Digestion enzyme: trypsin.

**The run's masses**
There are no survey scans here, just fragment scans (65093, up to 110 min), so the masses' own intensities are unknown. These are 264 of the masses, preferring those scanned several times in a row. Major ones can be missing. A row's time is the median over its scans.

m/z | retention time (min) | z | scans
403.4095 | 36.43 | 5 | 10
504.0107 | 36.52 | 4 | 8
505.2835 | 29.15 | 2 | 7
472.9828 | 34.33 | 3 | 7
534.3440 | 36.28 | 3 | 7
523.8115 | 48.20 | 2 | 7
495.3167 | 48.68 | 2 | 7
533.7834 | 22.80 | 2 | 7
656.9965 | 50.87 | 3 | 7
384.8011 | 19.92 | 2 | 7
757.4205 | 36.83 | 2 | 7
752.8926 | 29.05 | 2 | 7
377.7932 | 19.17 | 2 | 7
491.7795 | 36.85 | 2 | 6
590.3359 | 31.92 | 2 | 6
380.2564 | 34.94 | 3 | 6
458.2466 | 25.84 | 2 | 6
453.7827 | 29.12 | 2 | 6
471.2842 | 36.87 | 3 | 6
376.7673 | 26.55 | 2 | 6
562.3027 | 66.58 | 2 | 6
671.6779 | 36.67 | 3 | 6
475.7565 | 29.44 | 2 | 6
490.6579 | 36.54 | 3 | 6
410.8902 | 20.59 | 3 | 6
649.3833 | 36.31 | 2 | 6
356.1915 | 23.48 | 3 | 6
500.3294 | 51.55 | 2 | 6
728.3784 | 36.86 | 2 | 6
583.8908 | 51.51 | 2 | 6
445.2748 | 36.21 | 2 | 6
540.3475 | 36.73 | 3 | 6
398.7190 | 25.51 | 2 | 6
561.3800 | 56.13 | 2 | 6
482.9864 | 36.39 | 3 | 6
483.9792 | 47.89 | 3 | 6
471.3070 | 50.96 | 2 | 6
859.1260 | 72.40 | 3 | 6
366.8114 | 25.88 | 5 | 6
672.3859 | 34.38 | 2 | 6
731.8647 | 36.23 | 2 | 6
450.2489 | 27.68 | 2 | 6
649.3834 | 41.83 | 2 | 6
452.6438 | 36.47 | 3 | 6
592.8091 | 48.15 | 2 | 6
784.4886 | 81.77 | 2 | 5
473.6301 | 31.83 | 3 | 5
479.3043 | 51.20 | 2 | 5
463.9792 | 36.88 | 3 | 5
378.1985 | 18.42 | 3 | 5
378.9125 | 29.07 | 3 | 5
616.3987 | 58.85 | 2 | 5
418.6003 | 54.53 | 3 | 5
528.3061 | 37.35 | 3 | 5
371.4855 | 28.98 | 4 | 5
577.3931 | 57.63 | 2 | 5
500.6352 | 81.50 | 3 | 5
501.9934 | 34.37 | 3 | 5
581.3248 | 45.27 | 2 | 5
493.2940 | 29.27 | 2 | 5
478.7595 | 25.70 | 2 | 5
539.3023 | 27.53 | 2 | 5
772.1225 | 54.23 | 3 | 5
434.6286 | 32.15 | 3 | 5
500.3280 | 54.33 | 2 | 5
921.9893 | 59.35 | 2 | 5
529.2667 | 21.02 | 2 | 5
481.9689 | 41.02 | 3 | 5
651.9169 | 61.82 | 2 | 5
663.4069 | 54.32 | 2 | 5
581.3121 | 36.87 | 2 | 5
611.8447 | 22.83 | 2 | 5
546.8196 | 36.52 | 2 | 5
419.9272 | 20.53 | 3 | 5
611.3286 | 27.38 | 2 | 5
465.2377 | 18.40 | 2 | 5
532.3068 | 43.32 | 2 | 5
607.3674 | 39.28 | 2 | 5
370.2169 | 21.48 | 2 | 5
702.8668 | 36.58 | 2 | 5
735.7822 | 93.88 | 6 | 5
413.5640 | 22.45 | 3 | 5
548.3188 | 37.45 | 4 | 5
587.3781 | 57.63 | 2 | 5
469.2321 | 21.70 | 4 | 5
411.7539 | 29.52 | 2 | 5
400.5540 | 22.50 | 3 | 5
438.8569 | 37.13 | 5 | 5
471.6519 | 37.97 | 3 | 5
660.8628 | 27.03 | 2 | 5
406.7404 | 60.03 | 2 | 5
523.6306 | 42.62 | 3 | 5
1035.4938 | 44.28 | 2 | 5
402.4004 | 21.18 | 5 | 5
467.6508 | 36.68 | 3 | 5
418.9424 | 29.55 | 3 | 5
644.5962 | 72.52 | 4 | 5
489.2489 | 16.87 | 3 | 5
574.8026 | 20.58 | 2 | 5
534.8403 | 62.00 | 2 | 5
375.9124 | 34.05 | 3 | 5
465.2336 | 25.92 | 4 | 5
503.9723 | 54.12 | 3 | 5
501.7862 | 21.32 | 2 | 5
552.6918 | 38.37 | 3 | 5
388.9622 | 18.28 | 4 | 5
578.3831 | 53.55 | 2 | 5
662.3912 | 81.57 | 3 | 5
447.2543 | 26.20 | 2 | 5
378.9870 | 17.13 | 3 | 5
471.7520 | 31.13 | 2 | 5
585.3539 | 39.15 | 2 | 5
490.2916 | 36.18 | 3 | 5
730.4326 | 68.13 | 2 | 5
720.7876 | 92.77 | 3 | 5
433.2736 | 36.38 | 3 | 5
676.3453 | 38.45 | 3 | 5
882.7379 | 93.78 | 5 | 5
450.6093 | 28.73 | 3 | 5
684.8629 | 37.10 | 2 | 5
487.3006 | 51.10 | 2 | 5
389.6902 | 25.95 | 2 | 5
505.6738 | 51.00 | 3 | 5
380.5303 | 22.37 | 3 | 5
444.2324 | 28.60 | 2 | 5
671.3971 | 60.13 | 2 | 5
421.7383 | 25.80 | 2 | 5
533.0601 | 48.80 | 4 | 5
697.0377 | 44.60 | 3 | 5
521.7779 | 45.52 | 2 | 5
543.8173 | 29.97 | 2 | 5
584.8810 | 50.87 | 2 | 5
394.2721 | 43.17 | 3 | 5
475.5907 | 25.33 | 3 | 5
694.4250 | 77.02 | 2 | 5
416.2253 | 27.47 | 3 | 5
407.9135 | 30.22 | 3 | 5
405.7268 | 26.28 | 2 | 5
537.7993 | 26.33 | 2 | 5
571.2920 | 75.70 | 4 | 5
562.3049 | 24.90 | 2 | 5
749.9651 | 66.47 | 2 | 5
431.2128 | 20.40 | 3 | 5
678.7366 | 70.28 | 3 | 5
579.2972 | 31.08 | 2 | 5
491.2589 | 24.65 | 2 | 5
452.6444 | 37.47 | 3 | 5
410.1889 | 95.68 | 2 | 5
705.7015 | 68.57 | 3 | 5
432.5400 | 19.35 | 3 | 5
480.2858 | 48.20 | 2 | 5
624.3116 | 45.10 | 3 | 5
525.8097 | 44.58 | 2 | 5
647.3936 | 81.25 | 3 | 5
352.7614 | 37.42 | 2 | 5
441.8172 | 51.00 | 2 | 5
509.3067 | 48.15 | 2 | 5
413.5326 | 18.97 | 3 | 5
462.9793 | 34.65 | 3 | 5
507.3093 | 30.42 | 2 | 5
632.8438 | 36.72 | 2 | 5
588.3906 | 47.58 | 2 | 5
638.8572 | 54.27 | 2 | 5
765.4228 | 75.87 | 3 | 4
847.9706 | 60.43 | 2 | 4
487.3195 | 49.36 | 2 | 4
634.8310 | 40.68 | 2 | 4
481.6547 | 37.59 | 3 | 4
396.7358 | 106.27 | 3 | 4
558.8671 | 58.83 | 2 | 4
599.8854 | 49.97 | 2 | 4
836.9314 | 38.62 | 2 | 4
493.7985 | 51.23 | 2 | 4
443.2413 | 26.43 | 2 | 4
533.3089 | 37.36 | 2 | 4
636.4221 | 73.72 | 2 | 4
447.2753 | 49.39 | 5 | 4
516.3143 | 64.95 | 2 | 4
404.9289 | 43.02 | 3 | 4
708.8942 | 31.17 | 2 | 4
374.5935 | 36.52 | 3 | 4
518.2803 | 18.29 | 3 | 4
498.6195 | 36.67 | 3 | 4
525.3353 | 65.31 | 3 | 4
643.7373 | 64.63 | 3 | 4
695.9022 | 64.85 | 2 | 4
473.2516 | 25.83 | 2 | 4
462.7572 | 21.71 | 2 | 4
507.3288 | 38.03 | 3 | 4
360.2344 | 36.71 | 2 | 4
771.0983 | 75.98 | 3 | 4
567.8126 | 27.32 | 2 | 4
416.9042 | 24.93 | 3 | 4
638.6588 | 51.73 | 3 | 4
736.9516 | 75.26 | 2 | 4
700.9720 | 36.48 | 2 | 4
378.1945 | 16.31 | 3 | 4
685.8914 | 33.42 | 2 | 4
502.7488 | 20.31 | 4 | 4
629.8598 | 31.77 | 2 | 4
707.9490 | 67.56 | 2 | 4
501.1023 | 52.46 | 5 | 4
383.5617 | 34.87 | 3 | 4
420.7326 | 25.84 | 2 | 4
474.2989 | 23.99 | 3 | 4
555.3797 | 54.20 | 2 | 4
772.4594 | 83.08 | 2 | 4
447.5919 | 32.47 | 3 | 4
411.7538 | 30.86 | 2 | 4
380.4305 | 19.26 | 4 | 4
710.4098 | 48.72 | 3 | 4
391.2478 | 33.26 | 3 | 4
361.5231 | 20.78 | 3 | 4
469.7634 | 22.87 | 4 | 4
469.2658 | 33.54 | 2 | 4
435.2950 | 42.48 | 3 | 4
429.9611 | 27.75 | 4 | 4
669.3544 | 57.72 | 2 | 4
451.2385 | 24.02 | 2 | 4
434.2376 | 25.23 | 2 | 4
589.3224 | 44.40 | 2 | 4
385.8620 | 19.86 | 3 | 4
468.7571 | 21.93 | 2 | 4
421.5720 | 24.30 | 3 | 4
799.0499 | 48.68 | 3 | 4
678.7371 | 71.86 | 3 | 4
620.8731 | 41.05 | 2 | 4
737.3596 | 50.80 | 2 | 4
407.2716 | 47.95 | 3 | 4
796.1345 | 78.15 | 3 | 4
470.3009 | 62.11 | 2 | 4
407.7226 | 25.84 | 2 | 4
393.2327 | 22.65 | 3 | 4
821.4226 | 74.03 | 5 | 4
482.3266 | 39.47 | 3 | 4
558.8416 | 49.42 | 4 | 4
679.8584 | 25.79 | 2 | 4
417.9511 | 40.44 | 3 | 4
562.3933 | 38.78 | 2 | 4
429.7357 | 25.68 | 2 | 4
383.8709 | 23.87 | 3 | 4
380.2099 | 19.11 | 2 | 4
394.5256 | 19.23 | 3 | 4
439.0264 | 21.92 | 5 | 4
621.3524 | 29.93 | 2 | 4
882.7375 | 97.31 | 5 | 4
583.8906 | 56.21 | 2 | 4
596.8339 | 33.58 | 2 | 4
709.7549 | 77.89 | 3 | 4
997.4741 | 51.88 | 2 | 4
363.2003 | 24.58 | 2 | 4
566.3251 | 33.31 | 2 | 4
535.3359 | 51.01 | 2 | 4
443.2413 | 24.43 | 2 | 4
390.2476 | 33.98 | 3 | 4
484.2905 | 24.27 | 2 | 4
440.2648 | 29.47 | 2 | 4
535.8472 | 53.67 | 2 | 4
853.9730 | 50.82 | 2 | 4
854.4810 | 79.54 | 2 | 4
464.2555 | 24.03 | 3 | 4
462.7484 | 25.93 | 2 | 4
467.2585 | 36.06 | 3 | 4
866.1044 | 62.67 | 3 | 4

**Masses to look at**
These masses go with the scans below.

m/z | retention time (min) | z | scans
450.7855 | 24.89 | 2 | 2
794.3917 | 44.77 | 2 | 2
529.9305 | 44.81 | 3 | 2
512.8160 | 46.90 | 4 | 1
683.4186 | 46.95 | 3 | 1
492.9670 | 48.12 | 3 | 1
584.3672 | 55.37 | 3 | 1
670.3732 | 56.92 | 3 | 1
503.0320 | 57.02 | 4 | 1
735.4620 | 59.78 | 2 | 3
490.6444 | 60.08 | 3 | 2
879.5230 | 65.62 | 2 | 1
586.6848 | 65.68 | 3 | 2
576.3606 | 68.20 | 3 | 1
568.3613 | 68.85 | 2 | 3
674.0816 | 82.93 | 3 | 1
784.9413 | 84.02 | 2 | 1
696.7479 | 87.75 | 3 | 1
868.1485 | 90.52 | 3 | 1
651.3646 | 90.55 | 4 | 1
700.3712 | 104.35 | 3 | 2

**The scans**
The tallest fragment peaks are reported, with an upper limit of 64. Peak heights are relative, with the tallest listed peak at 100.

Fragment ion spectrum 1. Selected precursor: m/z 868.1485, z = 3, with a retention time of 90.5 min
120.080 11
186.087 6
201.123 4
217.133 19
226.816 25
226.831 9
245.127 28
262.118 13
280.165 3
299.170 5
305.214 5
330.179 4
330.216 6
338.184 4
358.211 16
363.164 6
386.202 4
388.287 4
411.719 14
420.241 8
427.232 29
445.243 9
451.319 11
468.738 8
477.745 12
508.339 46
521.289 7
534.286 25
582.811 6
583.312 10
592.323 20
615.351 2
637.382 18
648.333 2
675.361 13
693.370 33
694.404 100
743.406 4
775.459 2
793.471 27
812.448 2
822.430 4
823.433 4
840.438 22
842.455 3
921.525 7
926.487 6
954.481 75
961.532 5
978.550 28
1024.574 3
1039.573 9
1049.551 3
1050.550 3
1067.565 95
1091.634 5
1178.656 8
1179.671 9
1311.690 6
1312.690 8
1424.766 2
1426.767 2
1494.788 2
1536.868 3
Identified fragments:
* 451.319 = y1
* 508.339 = y2
* 637.382 = y3
* 694.404 = y4
* 793.471 = y5
* 921.525 = y6
* 978.550 = y7
* 1091.634 = y8
* 1178.656 = y9
* 420.241 = b1
* 521.289 = b2
* 592.323 = b3
* 693.370 = b4
* 840.438 = b5
* 954.481 = b6
* 1067.565 = b7
* 1311.690 = b9
* 1424.766 = b10
* 775.459 = y5-H2O
* 961.532 = y7-NH3
* 675.361 = b4-H2O
* 822.430 = b5-H2O
* 1049.551 = b7-H2O
* 812.448 = a5
* 926.487 = a6
* 1039.573 = a7
* 186.087 = internal-GQ
* 201.123 = internal-IS
* 217.133 = internal-PF-CO
* 245.127 = internal-PF
* 262.118 = internal-FN
* 299.170 = internal-LGQ
* 358.211 = internal-LPF
* 363.164 = internal-TFN
* 386.202 = internal-SLGQ
* 445.243 = internal-PFIS
* 615.351 = internal-PFISLG
* 120.080 = imm. F
* 305.214 = cleaved tag
* 823.433 = b5-H2O isotope
* 1050.550 = b7-H2O isotope
* 1312.690 = b9 isotope
Rank 1: (+304.21)-DTATFNLPFISLGQVGEGK(+304.21)
Match probability: 0.99
Competing matches: none

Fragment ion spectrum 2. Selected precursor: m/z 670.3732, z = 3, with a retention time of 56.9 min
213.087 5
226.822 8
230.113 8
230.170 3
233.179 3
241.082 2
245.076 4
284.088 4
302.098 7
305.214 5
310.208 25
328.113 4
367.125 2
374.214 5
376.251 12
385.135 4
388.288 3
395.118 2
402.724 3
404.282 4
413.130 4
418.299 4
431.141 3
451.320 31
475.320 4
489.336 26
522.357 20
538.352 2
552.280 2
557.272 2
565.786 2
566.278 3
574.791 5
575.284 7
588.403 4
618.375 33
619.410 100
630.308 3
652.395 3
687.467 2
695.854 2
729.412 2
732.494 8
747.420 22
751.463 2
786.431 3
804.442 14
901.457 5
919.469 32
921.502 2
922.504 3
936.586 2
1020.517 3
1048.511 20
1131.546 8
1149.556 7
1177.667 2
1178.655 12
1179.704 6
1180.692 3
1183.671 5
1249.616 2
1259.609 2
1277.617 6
Identified fragments:
* 451.320 = y1
* 522.357 = y2
* 619.410 = y3
* 310.208 = y3 2+
* 732.494 = y4
* 376.251 = b1
* 489.336 = b2
* 618.375 = b3
* 747.420 = b4
* 804.442 = b5
* 919.469 = b6
* 1048.511 = b7
* 1149.556 = b8
* 1277.617 = b9
* 729.412 = b4-H2O
* 786.431 = b5-H2O
* 901.457 = b6-H2O
* 1131.546 = b8-H2O
* 1259.609 = b9-H2O
* 1020.517 = a7
* 1249.616 = a9
* 230.113 = internal-TQ
* 245.076 = internal-DE
* 284.088 = internal-EGD-H2O
* 302.098 = internal-EGD
* 431.141 = internal-EEGD
* 305.214 = cleaved tag
Rank 1: (+304.21)-AIEEGDETQLPAK(+304.21)
Match probability: 0.99
Competing matches: none

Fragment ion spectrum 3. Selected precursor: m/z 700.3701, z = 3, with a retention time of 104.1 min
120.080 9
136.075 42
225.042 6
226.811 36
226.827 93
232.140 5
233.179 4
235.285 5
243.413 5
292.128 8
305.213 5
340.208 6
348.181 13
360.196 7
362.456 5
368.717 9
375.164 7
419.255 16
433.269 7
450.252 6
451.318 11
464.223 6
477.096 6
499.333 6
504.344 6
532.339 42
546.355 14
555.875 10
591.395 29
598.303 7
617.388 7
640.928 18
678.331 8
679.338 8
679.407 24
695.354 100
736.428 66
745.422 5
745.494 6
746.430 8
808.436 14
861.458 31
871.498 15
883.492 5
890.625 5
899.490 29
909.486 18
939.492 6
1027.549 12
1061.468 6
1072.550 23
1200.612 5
Identified fragments:
* 232.140 = y2
* 360.196 = y3
* 598.303 = y5
* 695.354 = y6
* 348.181 = y6 2+
* 808.436 = y7
* 909.486 = y8
* 1072.550 = y9
* 1200.612 = y10
* 419.255 = b1
* 532.339 = b2
* 679.407 = b3
* 736.428 = b4
* 899.490 = b5
* 1027.549 = b6
* 678.331 = y6-NH3
* 504.344 = a2
* 871.498 = a5
* 292.128 = internal-YQ
* 464.223 = internal-PTHQ
* 120.080 = imm. F
* 136.075 = imm. Y
* 305.213 = cleaved tag
Rank 1: (+304.21)-NIFGYQYTIPTHQGR
Match probability: 0.99
Competing matches: none

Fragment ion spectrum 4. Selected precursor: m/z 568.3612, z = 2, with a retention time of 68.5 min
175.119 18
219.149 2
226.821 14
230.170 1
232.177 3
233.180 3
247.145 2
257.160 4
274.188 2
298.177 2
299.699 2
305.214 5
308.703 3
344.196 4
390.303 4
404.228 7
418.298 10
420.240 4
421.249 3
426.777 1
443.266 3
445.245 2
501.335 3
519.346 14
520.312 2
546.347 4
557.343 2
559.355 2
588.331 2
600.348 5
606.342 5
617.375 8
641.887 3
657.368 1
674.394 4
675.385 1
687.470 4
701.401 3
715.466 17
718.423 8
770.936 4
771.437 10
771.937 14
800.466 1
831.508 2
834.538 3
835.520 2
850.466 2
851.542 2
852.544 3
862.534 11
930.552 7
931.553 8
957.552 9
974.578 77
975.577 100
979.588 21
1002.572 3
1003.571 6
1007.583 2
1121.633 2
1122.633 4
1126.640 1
Identified fragments:
* 175.119 = y1
* 274.188 = y2
* 617.375 = y5
* 718.423 = y6
* 418.298 = b1
* 519.346 = b2
* 715.466 = b4
* 862.534 = b5
* 257.160 = y2-NH3
* 404.228 = y3-NH3
* 600.348 = y5-NH3
* 701.401 = y6-NH3
* 501.335 = b2-H2O
* 390.303 = a1
* 687.470 = a4
* 834.538 = a5
* 559.355 = precursor-H2O 2+
* 298.177 = internal-TPV
* 344.196 = internal-PVF
* 443.266 = internal-PVFV
* 445.245 = internal-TPVF
* 305.214 = cleaved tag
Rank 1: (+304.21)-ITPVFVR
Match probability: 0.98
Competing matches: none

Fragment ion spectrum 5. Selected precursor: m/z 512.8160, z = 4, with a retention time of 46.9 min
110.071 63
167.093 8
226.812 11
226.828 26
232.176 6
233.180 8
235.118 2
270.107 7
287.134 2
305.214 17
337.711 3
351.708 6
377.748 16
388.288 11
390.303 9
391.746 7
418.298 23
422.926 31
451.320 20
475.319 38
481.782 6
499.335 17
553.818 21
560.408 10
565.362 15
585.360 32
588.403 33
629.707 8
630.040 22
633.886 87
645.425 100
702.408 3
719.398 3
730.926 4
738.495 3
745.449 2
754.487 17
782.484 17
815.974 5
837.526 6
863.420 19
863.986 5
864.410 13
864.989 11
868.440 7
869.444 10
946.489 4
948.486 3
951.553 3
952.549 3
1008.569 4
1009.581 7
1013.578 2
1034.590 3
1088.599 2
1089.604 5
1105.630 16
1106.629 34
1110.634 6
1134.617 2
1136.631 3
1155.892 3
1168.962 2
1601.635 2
Identified fragments:
* 451.320 = y1
* 565.362 = y2
* 499.335 = y3 2+
* 585.360 = y5 2+
* 633.886 = y6 2+
* 422.926 = y6 3+
* 702.408 = y7 2+
* 730.926 = y8 2+
* 815.974 = y10 2+
* 418.298 = b1
* 475.319 = b2
* 588.403 = b3
* 645.425 = b4
* 782.484 = b5
* 391.746 = b5 2+
* 390.303 = a1
* 560.408 = a3
* 754.487 = a5
* 235.118 = internal-HP
* 270.107 = internal-PGD
* 719.398 = internal-GDK(+304.21)N
* 110.071 = imm. H
* 305.214 = cleaved tag
Rank 1: (+304.21)-IGIGHPGDK(+304.21)NK(+304.21)
Match probability: 0.99
Competing matches: none

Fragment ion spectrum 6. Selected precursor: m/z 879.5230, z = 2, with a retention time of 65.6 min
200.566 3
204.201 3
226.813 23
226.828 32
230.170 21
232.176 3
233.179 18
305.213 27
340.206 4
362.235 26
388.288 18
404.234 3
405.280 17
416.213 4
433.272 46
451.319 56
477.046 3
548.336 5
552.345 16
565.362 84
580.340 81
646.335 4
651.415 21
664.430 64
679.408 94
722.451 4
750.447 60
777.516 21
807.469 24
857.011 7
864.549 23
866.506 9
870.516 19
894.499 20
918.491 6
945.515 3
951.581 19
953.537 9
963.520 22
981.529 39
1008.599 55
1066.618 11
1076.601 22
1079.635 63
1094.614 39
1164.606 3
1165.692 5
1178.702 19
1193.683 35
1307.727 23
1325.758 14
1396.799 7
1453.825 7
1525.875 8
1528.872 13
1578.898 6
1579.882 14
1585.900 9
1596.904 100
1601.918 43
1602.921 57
Identified fragments:
* 451.319 = y1
* 565.362 = y2
* 664.430 = y3
* 777.516 = y4
* 864.549 = y5
* 951.581 = y6
* 1008.599 = y7
* 1079.635 = y8
* 1178.702 = y9
* 1396.799 = y11
* 362.235 = b1
* 433.272 = b2
* 580.340 = b3
* 679.408 = b4
* 750.447 = b5
* 807.469 = b6
* 894.499 = b7
* 981.529 = b8
* 1094.614 = b9
* 1193.683 = b10
* 1307.727 = b11
* 548.336 = y2-NH3
* 963.520 = b8-H2O
* 1076.601 = b9-H2O
* 405.280 = a2
* 552.345 = a3
* 651.415 = a4
* 722.451 = a5
* 866.506 = a7
* 953.537 = a8
* 1066.618 = a9
* 1165.692 = a10
* 870.516 = precursor-H2O 2+
* 305.213 = cleaved tag
Rank 1: (+304.21)-GAFVAGSSIVNK(+304.21)
Match probability: 0.99
Competing matches: none

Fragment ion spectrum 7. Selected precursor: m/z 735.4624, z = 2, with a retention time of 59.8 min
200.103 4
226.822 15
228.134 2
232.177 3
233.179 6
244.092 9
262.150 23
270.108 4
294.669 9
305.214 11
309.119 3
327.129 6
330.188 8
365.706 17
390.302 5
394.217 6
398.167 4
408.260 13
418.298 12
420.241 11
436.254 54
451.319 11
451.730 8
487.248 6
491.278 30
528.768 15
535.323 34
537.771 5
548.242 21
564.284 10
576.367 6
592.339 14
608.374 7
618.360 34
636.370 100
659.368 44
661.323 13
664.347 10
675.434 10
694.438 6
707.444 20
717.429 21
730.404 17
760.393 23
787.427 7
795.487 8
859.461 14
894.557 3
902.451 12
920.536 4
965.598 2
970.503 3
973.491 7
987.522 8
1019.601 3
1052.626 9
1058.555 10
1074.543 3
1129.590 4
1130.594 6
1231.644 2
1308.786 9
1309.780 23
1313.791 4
Identified fragments:
* 451.319 = y1
* 694.438 = y4
* 795.487 = y5
* 894.557 = y6
* 965.598 = y7
* 1052.626 = y8
* 418.298 = b1
* 576.367 = b3
* 675.434 = b4
* 920.536 = b7
* 1019.601 = b8
* 390.302 = a1
* 305.214 = cleaved tag
Rank 1: (+304.21)-ISAVTSGVK(+304.21)
Match probability: 0.90
Competing matches: none
Probably mixed in: (+304.21)-DAPAAGDATAAQVVLGNDSR/3 at m/z 735.05, with y2 262.150, b2 491.278, y5 548.242, b4 659.368, y6 661.323, b5 730.404, y7 760.393, b6 787.427, y8 859.461, b7 902.451, b8 973.491, y9 987.522, y10 1058.555, b9 1074.543, y11 1129.590

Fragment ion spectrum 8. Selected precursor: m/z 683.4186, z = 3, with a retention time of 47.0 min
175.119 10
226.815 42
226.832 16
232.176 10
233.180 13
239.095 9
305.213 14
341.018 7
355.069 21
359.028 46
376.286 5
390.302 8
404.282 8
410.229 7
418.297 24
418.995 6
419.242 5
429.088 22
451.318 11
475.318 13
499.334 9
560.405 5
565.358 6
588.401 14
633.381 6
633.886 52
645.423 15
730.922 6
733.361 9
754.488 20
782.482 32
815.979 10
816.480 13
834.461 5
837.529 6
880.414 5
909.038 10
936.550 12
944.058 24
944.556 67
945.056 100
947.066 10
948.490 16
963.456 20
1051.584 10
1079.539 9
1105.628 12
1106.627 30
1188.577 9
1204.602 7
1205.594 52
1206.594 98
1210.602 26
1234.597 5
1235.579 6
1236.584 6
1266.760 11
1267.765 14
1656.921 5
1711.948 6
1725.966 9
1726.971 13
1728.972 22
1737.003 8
Same neutral mass as scan 5, at another charge and at about the same time. Shared peaks include that scan's b4, b5, y1, y2, y3 2+, y6 2+, y8 2+ and y10 2+.
Identified fragments:
* 451.318 = y1
* 565.358 = y2
* 499.334 = y3 2+
* 1266.760 = y6
* 633.886 = y6 2+
* 730.922 = y8 2+
* 815.979 = y10 2+
* 418.297 = b1
* 475.318 = b2
* 588.401 = b3
* 645.423 = b4
* 782.482 = b5
* 936.550 = b7
* 1051.584 = b8
* 390.302 = a1
* 560.405 = a3
* 754.488 = a5
* 305.213 = cleaved tag
* 816.480 = y10 2+ isotope
* 1267.765 = y6 isotope
Rank 1: (+304.21)-IGIGHPGDK(+304.21)NK(+304.21)
Match probability: 0.99
Competing matches: none
Probably mixed in: (+304.21)-VTEQGEMIR/2 at m/z 683.87, with y1 175.119, y3 419.242, y6 733.361, b6 948.490, y8 963.456, b7 1079.539

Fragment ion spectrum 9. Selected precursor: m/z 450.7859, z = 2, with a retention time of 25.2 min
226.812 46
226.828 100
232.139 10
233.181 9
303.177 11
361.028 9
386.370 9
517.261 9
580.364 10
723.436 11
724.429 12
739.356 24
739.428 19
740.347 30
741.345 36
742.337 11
Identified fragments: -
Rank 1: not identified

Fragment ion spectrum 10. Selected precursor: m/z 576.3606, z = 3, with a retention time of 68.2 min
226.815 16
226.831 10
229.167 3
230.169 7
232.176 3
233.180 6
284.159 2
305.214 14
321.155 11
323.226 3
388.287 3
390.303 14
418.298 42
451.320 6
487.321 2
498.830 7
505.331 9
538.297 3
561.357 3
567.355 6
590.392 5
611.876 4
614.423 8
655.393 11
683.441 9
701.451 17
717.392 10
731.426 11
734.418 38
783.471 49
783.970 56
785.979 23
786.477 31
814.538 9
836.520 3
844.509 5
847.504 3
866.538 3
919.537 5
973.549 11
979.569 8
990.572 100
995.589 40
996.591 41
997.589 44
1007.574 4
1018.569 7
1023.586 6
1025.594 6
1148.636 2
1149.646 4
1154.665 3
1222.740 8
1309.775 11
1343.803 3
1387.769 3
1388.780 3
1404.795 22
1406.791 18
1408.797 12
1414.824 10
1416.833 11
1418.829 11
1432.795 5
Identified fragments:
* 498.830 = y5 2+
* 1222.740 = y7
* 611.876 = y7 2+
* 1309.775 = y8
* 655.393 = y8 2+
* 418.298 = b1
* 505.331 = b2
* 731.426 = b4
* 844.509 = b5
* 1007.574 = b6
* 590.392 = y2-NH3
* 866.538 = y4-NH3
* 487.321 = b2-H2O
* 390.303 = a1
* 305.214 = cleaved tag
Rank 1: (+304.21)-ISPELYLK(+304.21)R
Match probability: 0.99
Competing matches: none

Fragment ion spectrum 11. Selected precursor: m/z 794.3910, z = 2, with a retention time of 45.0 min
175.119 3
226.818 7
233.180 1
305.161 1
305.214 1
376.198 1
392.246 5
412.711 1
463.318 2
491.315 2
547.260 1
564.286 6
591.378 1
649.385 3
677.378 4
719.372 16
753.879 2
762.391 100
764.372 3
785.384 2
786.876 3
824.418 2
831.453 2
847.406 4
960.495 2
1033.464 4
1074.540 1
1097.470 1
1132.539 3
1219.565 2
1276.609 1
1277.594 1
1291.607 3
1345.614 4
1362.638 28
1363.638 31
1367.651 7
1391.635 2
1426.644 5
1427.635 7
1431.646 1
Identified fragments:
* 175.119 = y1
* 564.286 = y4
* 764.372 = y6
* 1097.470 = y9
* 392.246 = b1
* 491.315 = b2
* 677.378 = b4
* 824.418 = b5
* 305.161 = y2-NH3
* 547.260 = y4-NH3
* 847.406 = y7-CH4SO
* 1033.464 = y9-CH4SO
* 1132.539 = y10-CH4SO
* 831.453 = b6-CH4SO
* 960.495 = b7-CH4SO
* 1074.540 = b8-CH4SO
* 463.318 = a2
* 649.385 = a4
* 762.391 = precursor-CH4SO 2+
* 785.384 = precursor-H2O 2+
* 305.214 = cleaved tag
Rank 1: (+304.21)-SVGEM(+15.99)AENQFR
Match probability: 0.90
Competing matches: none

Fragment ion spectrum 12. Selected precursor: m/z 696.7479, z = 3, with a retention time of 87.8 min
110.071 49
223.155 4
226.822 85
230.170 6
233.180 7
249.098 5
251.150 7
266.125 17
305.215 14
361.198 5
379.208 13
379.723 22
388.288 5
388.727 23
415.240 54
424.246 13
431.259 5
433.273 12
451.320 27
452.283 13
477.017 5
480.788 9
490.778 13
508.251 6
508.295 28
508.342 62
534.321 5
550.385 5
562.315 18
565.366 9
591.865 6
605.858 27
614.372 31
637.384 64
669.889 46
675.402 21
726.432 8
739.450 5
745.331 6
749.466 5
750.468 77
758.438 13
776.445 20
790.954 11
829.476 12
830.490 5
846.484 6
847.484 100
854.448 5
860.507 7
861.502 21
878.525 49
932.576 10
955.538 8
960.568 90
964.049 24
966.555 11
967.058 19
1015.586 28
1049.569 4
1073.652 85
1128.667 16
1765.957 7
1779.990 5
Identified fragments:
* 451.320 = y1
* 508.342 = y2
* 637.384 = y3
* 750.468 = y4
* 878.525 = y5
* 1015.586 = y6
* 508.295 = y6 2+
* 1128.667 = y7
* 433.273 = b1
* 562.315 = b2
* 675.402 = b3
* 776.445 = b4
* 847.484 = b5
* 960.568 = b6
* 1073.652 = b7
* 605.858 = b8 2+
* 669.889 = b9 2+
* 726.432 = b10 2+
* 790.954 = b11 2+
* 861.502 = y5-NH3
* 758.438 = b4-H2O
* 829.476 = b5-H2O
* 534.321 = a2
* 932.576 = a6
* 223.155 = internal-LH-CO
* 251.150 = internal-LH
* 266.125 = internal-HQ
* 379.208 = internal-LHQ
* 508.251 = internal-HQLE
* 110.071 = imm. H
* 305.215 = cleaved tag
Rank 1: (+304.21)-QELTAILHQLEGK(+304.21)
Match probability: 0.99
Competing matches: none

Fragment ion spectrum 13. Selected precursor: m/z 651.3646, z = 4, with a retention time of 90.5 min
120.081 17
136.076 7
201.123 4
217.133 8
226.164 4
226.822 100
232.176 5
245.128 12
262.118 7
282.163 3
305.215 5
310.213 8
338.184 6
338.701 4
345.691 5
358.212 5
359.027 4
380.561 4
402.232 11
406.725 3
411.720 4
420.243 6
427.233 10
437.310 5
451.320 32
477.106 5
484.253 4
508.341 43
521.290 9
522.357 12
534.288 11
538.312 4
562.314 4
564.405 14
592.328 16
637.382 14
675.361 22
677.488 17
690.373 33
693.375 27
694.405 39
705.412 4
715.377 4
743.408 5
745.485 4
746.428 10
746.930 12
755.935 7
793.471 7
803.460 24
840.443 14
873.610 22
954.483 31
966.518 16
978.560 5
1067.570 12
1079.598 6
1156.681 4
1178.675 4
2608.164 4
The same neutral mass as scan 1, in a different charge state and at about the same time. Shared peaks include scan 1's b7, y1, y2, y3, y4, y5, y7 and y9.
Identified fragments:
* 451.320 = y1
* 226.164 = y1 2+
* 508.341 = y2
* 637.382 = y3
* 694.405 = y4
* 793.471 = y5
* 978.560 = y7
* 1178.675 = y9
* 420.243 = b1
* 521.290 = b2
* 592.328 = b3
* 693.375 = b4
* 840.443 = b5
* 954.483 = b6
* 1067.570 = b7
* 338.701 = y4-H2O 2+
* 675.361 = b4-H2O
* 201.123 = internal-IS
* 217.133 = internal-PF-CO
* 245.128 = internal-PF
* 262.118 = internal-FN
* 358.212 = internal-LPF
* 120.081 = imm. F
* 305.215 = cleaved tag
Rank 1: (+304.21)-DTATFNLPFISLGQVGEGK(+304.21)
Match probability: 0.99
Competing matches: none
Probably mixed in: (+304.21)-GAEQIYIPVLIK(+304.21)/3 at m/z 651.41, with b3 562.314, y2 564.405, y3 677.488, b4 690.373, b5 803.460, y5 873.610, b6 966.518

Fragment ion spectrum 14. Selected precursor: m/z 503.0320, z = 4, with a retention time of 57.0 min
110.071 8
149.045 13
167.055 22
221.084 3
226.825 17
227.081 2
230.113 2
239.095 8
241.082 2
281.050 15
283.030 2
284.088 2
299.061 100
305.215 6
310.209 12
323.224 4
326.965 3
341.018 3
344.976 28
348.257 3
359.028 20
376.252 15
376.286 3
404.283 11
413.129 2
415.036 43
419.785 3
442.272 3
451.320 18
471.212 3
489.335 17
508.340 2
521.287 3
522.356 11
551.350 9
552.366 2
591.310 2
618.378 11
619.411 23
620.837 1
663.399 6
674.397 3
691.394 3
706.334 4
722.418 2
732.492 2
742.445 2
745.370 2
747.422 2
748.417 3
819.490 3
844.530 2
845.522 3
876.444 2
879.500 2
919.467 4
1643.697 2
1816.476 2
The same neutral mass as scan 2, in a different charge state and at about the same time. Shared peaks include scan 2's b3, b4, b6, y1, y2, y3, y3 2+ and y4.
Identified fragments:
* 451.320 = y1
* 522.356 = y2
* 619.411 = y3
* 310.209 = y3 2+
* 732.492 = y4
* 376.252 = b1
* 489.335 = b2
* 618.378 = b3
* 747.422 = b4
* 919.467 = b6
* 348.257 = a1
* 305.215 = cleaved tag
Rank 1: (+304.21)-AIEEGDETQLPAK(+304.21)
Match probability: 0.99
Competing matches: none

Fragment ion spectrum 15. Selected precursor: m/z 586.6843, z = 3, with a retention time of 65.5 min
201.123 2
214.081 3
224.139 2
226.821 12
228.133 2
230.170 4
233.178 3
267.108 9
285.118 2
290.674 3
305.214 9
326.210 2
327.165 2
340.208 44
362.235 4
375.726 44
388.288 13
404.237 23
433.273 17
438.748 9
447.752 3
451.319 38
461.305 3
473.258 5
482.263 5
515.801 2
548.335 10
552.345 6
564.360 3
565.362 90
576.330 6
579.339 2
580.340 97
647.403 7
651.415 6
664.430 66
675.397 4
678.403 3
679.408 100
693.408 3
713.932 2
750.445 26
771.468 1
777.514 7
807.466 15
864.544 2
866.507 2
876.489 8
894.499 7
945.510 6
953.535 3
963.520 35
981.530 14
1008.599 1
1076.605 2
Same neutral mass as scan 6, in a different charge state and at about the same time. The peaks in common include scan 6's b7, b8, y1, y2, y3, y4, y5 and y7.
Identified fragments:
* 451.319 = y1
* 565.362 = y2
* 664.430 = y3
* 777.514 = y4
* 864.544 = y5
* 1008.599 = y7
* 362.235 = b1
* 433.273 = b2
* 580.340 = b3
* 679.408 = b4
* 750.445 = b5
* 807.466 = b6
* 894.499 = b7
* 981.530 = b8
* 548.335 = y2-NH3
* 647.403 = y3-NH3
* 876.489 = b7-H2O
* 963.520 = b8-H2O
* 1076.605 = b9-H2O
* 552.345 = a3
* 651.415 = a4
* 866.507 = a7
* 953.535 = a8
* 201.123 = internal-SI
* 228.133 = internal-VAG
* 305.214 = cleaved tag
Rank 1: (+304.21)-GAFVAGSSIVNK(+304.21)
Match probability: 0.99
Competing matches: none

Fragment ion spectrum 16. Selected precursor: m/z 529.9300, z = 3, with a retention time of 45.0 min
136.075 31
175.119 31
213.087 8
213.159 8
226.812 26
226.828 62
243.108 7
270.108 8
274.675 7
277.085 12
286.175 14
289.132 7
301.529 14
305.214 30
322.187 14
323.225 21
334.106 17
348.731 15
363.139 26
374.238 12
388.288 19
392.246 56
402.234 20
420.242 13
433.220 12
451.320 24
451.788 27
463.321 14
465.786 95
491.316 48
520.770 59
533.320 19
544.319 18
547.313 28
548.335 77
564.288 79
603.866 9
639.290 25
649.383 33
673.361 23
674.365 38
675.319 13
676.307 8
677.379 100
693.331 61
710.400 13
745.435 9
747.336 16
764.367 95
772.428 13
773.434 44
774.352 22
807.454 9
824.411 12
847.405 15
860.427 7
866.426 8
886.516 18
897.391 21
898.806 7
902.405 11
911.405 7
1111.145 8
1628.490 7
The same neutral mass as scan 11, in a different charge state and at about the same time. The peaks in common include that scan's b1, b2, b4, b5, y1, y4 and y6.
Identified fragments:
* 175.119 = y1
* 322.187 = y2
* 564.288 = y4
* 693.331 = y5
* 764.367 = y6
* 911.405 = y7
* 392.246 = b1
* 491.316 = b2
* 548.335 = b3
* 677.379 = b4
* 824.411 = b5
* 433.220 = y3-NH3
* 675.319 = y5-H2O
* 676.307 = y5-NH3
* 747.336 = y6-NH3
* 847.405 = y7-CH4SO
* 463.321 = a2
* 649.383 = a4
* 334.106 = internal-GEM(+15.99)
* 305.214 = cleaved tag
Rank 1: (+304.21)-SVGEM(+15.99)AENQFR
Match probability: 0.99
Competing matches: none

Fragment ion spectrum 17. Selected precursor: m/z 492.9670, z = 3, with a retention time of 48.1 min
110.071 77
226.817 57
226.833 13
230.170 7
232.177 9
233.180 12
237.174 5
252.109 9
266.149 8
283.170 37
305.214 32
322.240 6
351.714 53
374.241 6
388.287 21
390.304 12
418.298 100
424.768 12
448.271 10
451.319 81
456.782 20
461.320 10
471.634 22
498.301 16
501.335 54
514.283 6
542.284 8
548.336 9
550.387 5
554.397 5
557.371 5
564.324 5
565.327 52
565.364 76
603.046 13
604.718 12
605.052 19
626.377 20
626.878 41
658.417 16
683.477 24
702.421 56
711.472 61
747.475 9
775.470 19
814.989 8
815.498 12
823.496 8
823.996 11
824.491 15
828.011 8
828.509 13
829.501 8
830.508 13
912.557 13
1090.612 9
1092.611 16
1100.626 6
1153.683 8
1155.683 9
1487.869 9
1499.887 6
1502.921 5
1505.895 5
Identified fragments:
* 451.319 = y1
* 565.364 = y2
* 702.421 = y3
* 351.714 = y3 2+
* 815.498 = y4
* 912.557 = y5
* 456.782 = y5 2+
* 418.298 = b1
* 565.327 = b2
* 775.470 = b4
* 548.336 = y2-NH3
* 448.271 = y5-NH3 2+
* 501.335 = b2-CH4SO
* 711.472 = b4-CH4SO
* 390.304 = a1
* 747.475 = a4
* 471.634 = precursor-CH4SO 3+
* 252.109 = internal-HN
* 110.071 = imm. H
* 305.214 = cleaved tag
Rank 1: (+304.21)-LM(+15.99)PLHNK(+304.21)
Match probability: 0.99
Competing matches: none

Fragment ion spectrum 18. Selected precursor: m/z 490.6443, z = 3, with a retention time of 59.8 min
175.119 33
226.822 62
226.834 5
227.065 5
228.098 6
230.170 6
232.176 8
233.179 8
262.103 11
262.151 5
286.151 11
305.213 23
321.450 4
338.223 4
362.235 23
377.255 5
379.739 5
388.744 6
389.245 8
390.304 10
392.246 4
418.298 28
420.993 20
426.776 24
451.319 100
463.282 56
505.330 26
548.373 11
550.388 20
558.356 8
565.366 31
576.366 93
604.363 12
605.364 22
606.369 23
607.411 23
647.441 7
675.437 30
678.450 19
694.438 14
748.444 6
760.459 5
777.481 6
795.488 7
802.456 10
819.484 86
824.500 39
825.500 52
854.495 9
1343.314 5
The same neutral mass as scan 7, in a different charge state and at about the same time. The peaks in common include scan 7's b1, b3, b4, y1, y4 and y5.
Identified fragments:
* 451.319 = y1
* 550.388 = y2
* 607.411 = y3
* 694.438 = y4
* 795.488 = y5
* 418.298 = b1
* 505.330 = b2
* 576.366 = b3
* 675.437 = b4
* 777.481 = y5-H2O
* 389.245 = y5-H2O 2+
* 558.356 = b3-H2O
* 390.304 = a1
* 548.373 = a3
* 647.441 = a4
* 305.213 = cleaved tag
Rank 1: (+304.21)-ISAVTSGVK(+304.21)
Match probability: 0.99
Competing matches: none

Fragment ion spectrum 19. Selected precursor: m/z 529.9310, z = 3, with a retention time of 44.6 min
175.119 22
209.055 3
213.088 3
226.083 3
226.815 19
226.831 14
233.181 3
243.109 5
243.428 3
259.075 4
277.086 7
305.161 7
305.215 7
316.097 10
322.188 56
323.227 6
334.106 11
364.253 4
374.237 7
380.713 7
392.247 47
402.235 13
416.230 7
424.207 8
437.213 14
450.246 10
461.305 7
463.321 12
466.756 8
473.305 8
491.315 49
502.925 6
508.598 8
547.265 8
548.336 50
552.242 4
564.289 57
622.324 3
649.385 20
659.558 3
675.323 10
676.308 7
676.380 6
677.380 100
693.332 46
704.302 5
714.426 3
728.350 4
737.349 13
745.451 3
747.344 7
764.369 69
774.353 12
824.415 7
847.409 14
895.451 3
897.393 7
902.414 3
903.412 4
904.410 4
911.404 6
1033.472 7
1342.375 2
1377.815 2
The same precursor as scan 16 and at about the same time. The peaks in common include scan 16's b4, b5, y1, y2, y4, y5, y6 and y7.
Identified fragments:
* 175.119 = y1
* 322.188 = y2
* 450.246 = y3
* 564.289 = y4
* 693.332 = y5
* 764.369 = y6
* 911.404 = y7
* 392.247 = b1
* 491.315 = b2
* 548.336 = b3
* 677.380 = b4
* 824.415 = b5
* 895.451 = b6
* 305.161 = y2-NH3
* 547.265 = y4-NH3
* 675.323 = y5-H2O
* 676.308 = y5-NH3
* 747.344 = y6-NH3
* 847.409 = y7-CH4SO
* 1033.472 = y9-CH4SO
* 473.305 = b2-H2O
* 364.253 = a1
* 463.321 = a2
* 649.385 = a4
* 508.598 = precursor-CH4SO 3+
* 243.109 = internal-NQ
* 259.075 = internal-EM(+15.99)-H2O
* 277.086 = internal-EM(+15.99)
* 316.097 = internal-GEM(+15.99)-H2O
* 334.106 = internal-GEM(+15.99)
* 305.215 = cleaved tag
Rank 1: (+304.21)-SVGEM(+15.99)AENQFR
Match probability: 0.99
Competing matches: none

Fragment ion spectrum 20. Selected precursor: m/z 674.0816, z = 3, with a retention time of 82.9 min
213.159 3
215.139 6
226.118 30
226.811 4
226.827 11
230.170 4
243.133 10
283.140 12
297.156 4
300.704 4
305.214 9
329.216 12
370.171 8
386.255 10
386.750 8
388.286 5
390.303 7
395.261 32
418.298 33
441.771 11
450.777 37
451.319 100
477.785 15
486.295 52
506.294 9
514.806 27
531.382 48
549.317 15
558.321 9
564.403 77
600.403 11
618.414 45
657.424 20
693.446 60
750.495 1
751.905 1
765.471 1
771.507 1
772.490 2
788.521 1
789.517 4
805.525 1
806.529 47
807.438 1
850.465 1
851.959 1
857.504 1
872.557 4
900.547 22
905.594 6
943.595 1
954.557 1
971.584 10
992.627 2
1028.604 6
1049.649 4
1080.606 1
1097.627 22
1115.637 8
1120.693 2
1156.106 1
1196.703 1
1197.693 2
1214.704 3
Identified fragments:
* 451.319 = y1
* 564.403 = y2
* 693.446 = y3
* 806.529 = y4
* 905.594 = y5
* 992.627 = y6
* 1049.649 = y7
* 1120.693 = y8
* 418.298 = b1
* 531.382 = b2
* 618.414 = b3
* 772.490 = b5
* 900.547 = b6
* 971.584 = b7
* 1028.604 = b8
* 1115.637 = b9
* 1214.704 = b10
* 788.521 = y4-H2O
* 600.403 = b3-H2O
* 657.424 = b4-H2O
* 954.557 = b7-NH3
* 1097.627 = b9-H2O
* 1196.703 = b10-H2O
* 390.303 = a1
* 213.159 = internal-VL
* 215.139 = internal-LE-CO
* 226.118 = internal-PQ
* 243.133 = internal-LE
* 283.140 = internal-GPQ
* 297.156 = internal-PQA
* 370.171 = internal-SGPQ
* 305.214 = cleaved tag
Rank 1: (+304.21)-ILSGPQAGSVLELK(+304.21)
Match probability: 0.99
Competing matches: none

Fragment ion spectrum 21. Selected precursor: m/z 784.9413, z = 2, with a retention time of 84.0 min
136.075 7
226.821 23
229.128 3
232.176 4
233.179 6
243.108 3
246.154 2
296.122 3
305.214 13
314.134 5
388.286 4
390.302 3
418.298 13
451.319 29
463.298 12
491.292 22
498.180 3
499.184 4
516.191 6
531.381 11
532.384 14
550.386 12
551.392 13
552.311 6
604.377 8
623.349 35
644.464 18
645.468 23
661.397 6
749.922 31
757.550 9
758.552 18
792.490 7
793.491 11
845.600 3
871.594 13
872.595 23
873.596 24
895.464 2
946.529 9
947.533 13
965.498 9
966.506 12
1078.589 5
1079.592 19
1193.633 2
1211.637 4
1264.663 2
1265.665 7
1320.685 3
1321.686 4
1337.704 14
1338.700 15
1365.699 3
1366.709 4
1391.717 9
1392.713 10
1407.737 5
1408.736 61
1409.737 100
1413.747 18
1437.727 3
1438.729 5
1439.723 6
Identified fragments:
* 246.154 = y2
* 623.349 = y5
* 965.498 = y9
* 1078.589 = y10
* 491.292 = b1
* 604.377 = b2
* 661.397 = b3
* 946.529 = b6
* 229.128 = y2-NH3
* 463.298 = a1
* 136.075 = imm. Y
* 305.214 = cleaved tag
Rank 1: (+304.21)-WIGIGDYTIRA
Match probability: 0.90
Competing matches: none
Probably mixed in: (+304.21)-ILLINPTDSDAVGNAVK(+304.21)/3 at m/z 783.46, with y1 451.319, b2 531.381, y2 550.386, b3 644.464, b4 757.550, y5 792.490, b5 871.594

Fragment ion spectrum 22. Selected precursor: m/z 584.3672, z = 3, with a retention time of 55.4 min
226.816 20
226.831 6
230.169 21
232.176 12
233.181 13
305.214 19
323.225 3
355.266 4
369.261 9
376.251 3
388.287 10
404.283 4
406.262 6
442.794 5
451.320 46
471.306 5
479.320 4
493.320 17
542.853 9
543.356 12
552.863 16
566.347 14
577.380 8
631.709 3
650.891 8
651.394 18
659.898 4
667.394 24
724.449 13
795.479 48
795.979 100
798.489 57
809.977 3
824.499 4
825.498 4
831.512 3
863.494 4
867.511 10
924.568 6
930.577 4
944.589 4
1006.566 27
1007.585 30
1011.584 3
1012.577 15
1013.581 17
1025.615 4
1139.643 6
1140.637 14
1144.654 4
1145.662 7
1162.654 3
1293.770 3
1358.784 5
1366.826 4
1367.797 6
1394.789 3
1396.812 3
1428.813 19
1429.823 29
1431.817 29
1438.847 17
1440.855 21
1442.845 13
Identified fragments:
* 451.320 = y1
* 566.347 = y2
* 667.394 = y3
* 867.511 = y5
* 369.261 = b1 2+
* 442.794 = b2 2+
* 493.320 = b3 2+
* 542.853 = b4 2+
* 650.891 = b6 2+
* 305.214 = cleaved tag
* 543.356 = b4 2+ isotope
Rank 1: (+304.21)-K(+304.21)FTVTDK(+304.21)
Match probability: 0.99
Competing matches: none

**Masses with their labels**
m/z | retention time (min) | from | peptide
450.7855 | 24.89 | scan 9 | no label
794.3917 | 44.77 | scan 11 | (+304.21)-SVGEM(+15.99)AENQFR
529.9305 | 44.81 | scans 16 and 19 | (+304.21)-SVGEM(+15.99)AENQFR
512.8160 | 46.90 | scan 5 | (+304.21)-IGIGHPGDK(+304.21)NK(+304.21)
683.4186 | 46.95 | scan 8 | (+304.21)-IGIGHPGDK(+304.21)NK(+304.21)
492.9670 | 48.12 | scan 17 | (+304.21)-LM(+15.99)PLHNK(+304.21)
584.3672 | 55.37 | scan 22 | (+304.21)-K(+304.21)FTVTDK(+304.21)
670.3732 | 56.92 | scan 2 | (+304.21)-AIEEGDETQLPAK(+304.21)
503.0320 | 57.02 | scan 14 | (+304.21)-AIEEGDETQLPAK(+304.21)
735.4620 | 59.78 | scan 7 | (+304.21)-ISAVTSGVK(+304.21)
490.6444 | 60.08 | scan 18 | (+304.21)-ISAVTSGVK(+304.21)
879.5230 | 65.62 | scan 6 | (+304.21)-GAFVAGSSIVNK(+304.21)
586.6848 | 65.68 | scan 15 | (+304.21)-GAFVAGSSIVNK(+304.21)
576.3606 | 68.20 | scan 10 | (+304.21)-ISPELYLK(+304.21)R
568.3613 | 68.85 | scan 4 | (+304.21)-ITPVFVR
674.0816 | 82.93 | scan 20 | (+304.21)-ILSGPQAGSVLELK(+304.21)
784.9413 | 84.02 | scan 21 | (+304.21)-WIGIGDYTIRA
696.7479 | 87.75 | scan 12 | (+304.21)-QELTAILHQLEGK(+304.21)
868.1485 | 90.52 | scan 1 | (+304.21)-DTATFNLPFISLGQVGEGK(+304.21)
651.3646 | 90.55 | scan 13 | (+304.21)-DTATFNLPFISLGQVGEGK(+304.21)
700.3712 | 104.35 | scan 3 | (+304.21)-NIFGYQYTIPTHQGR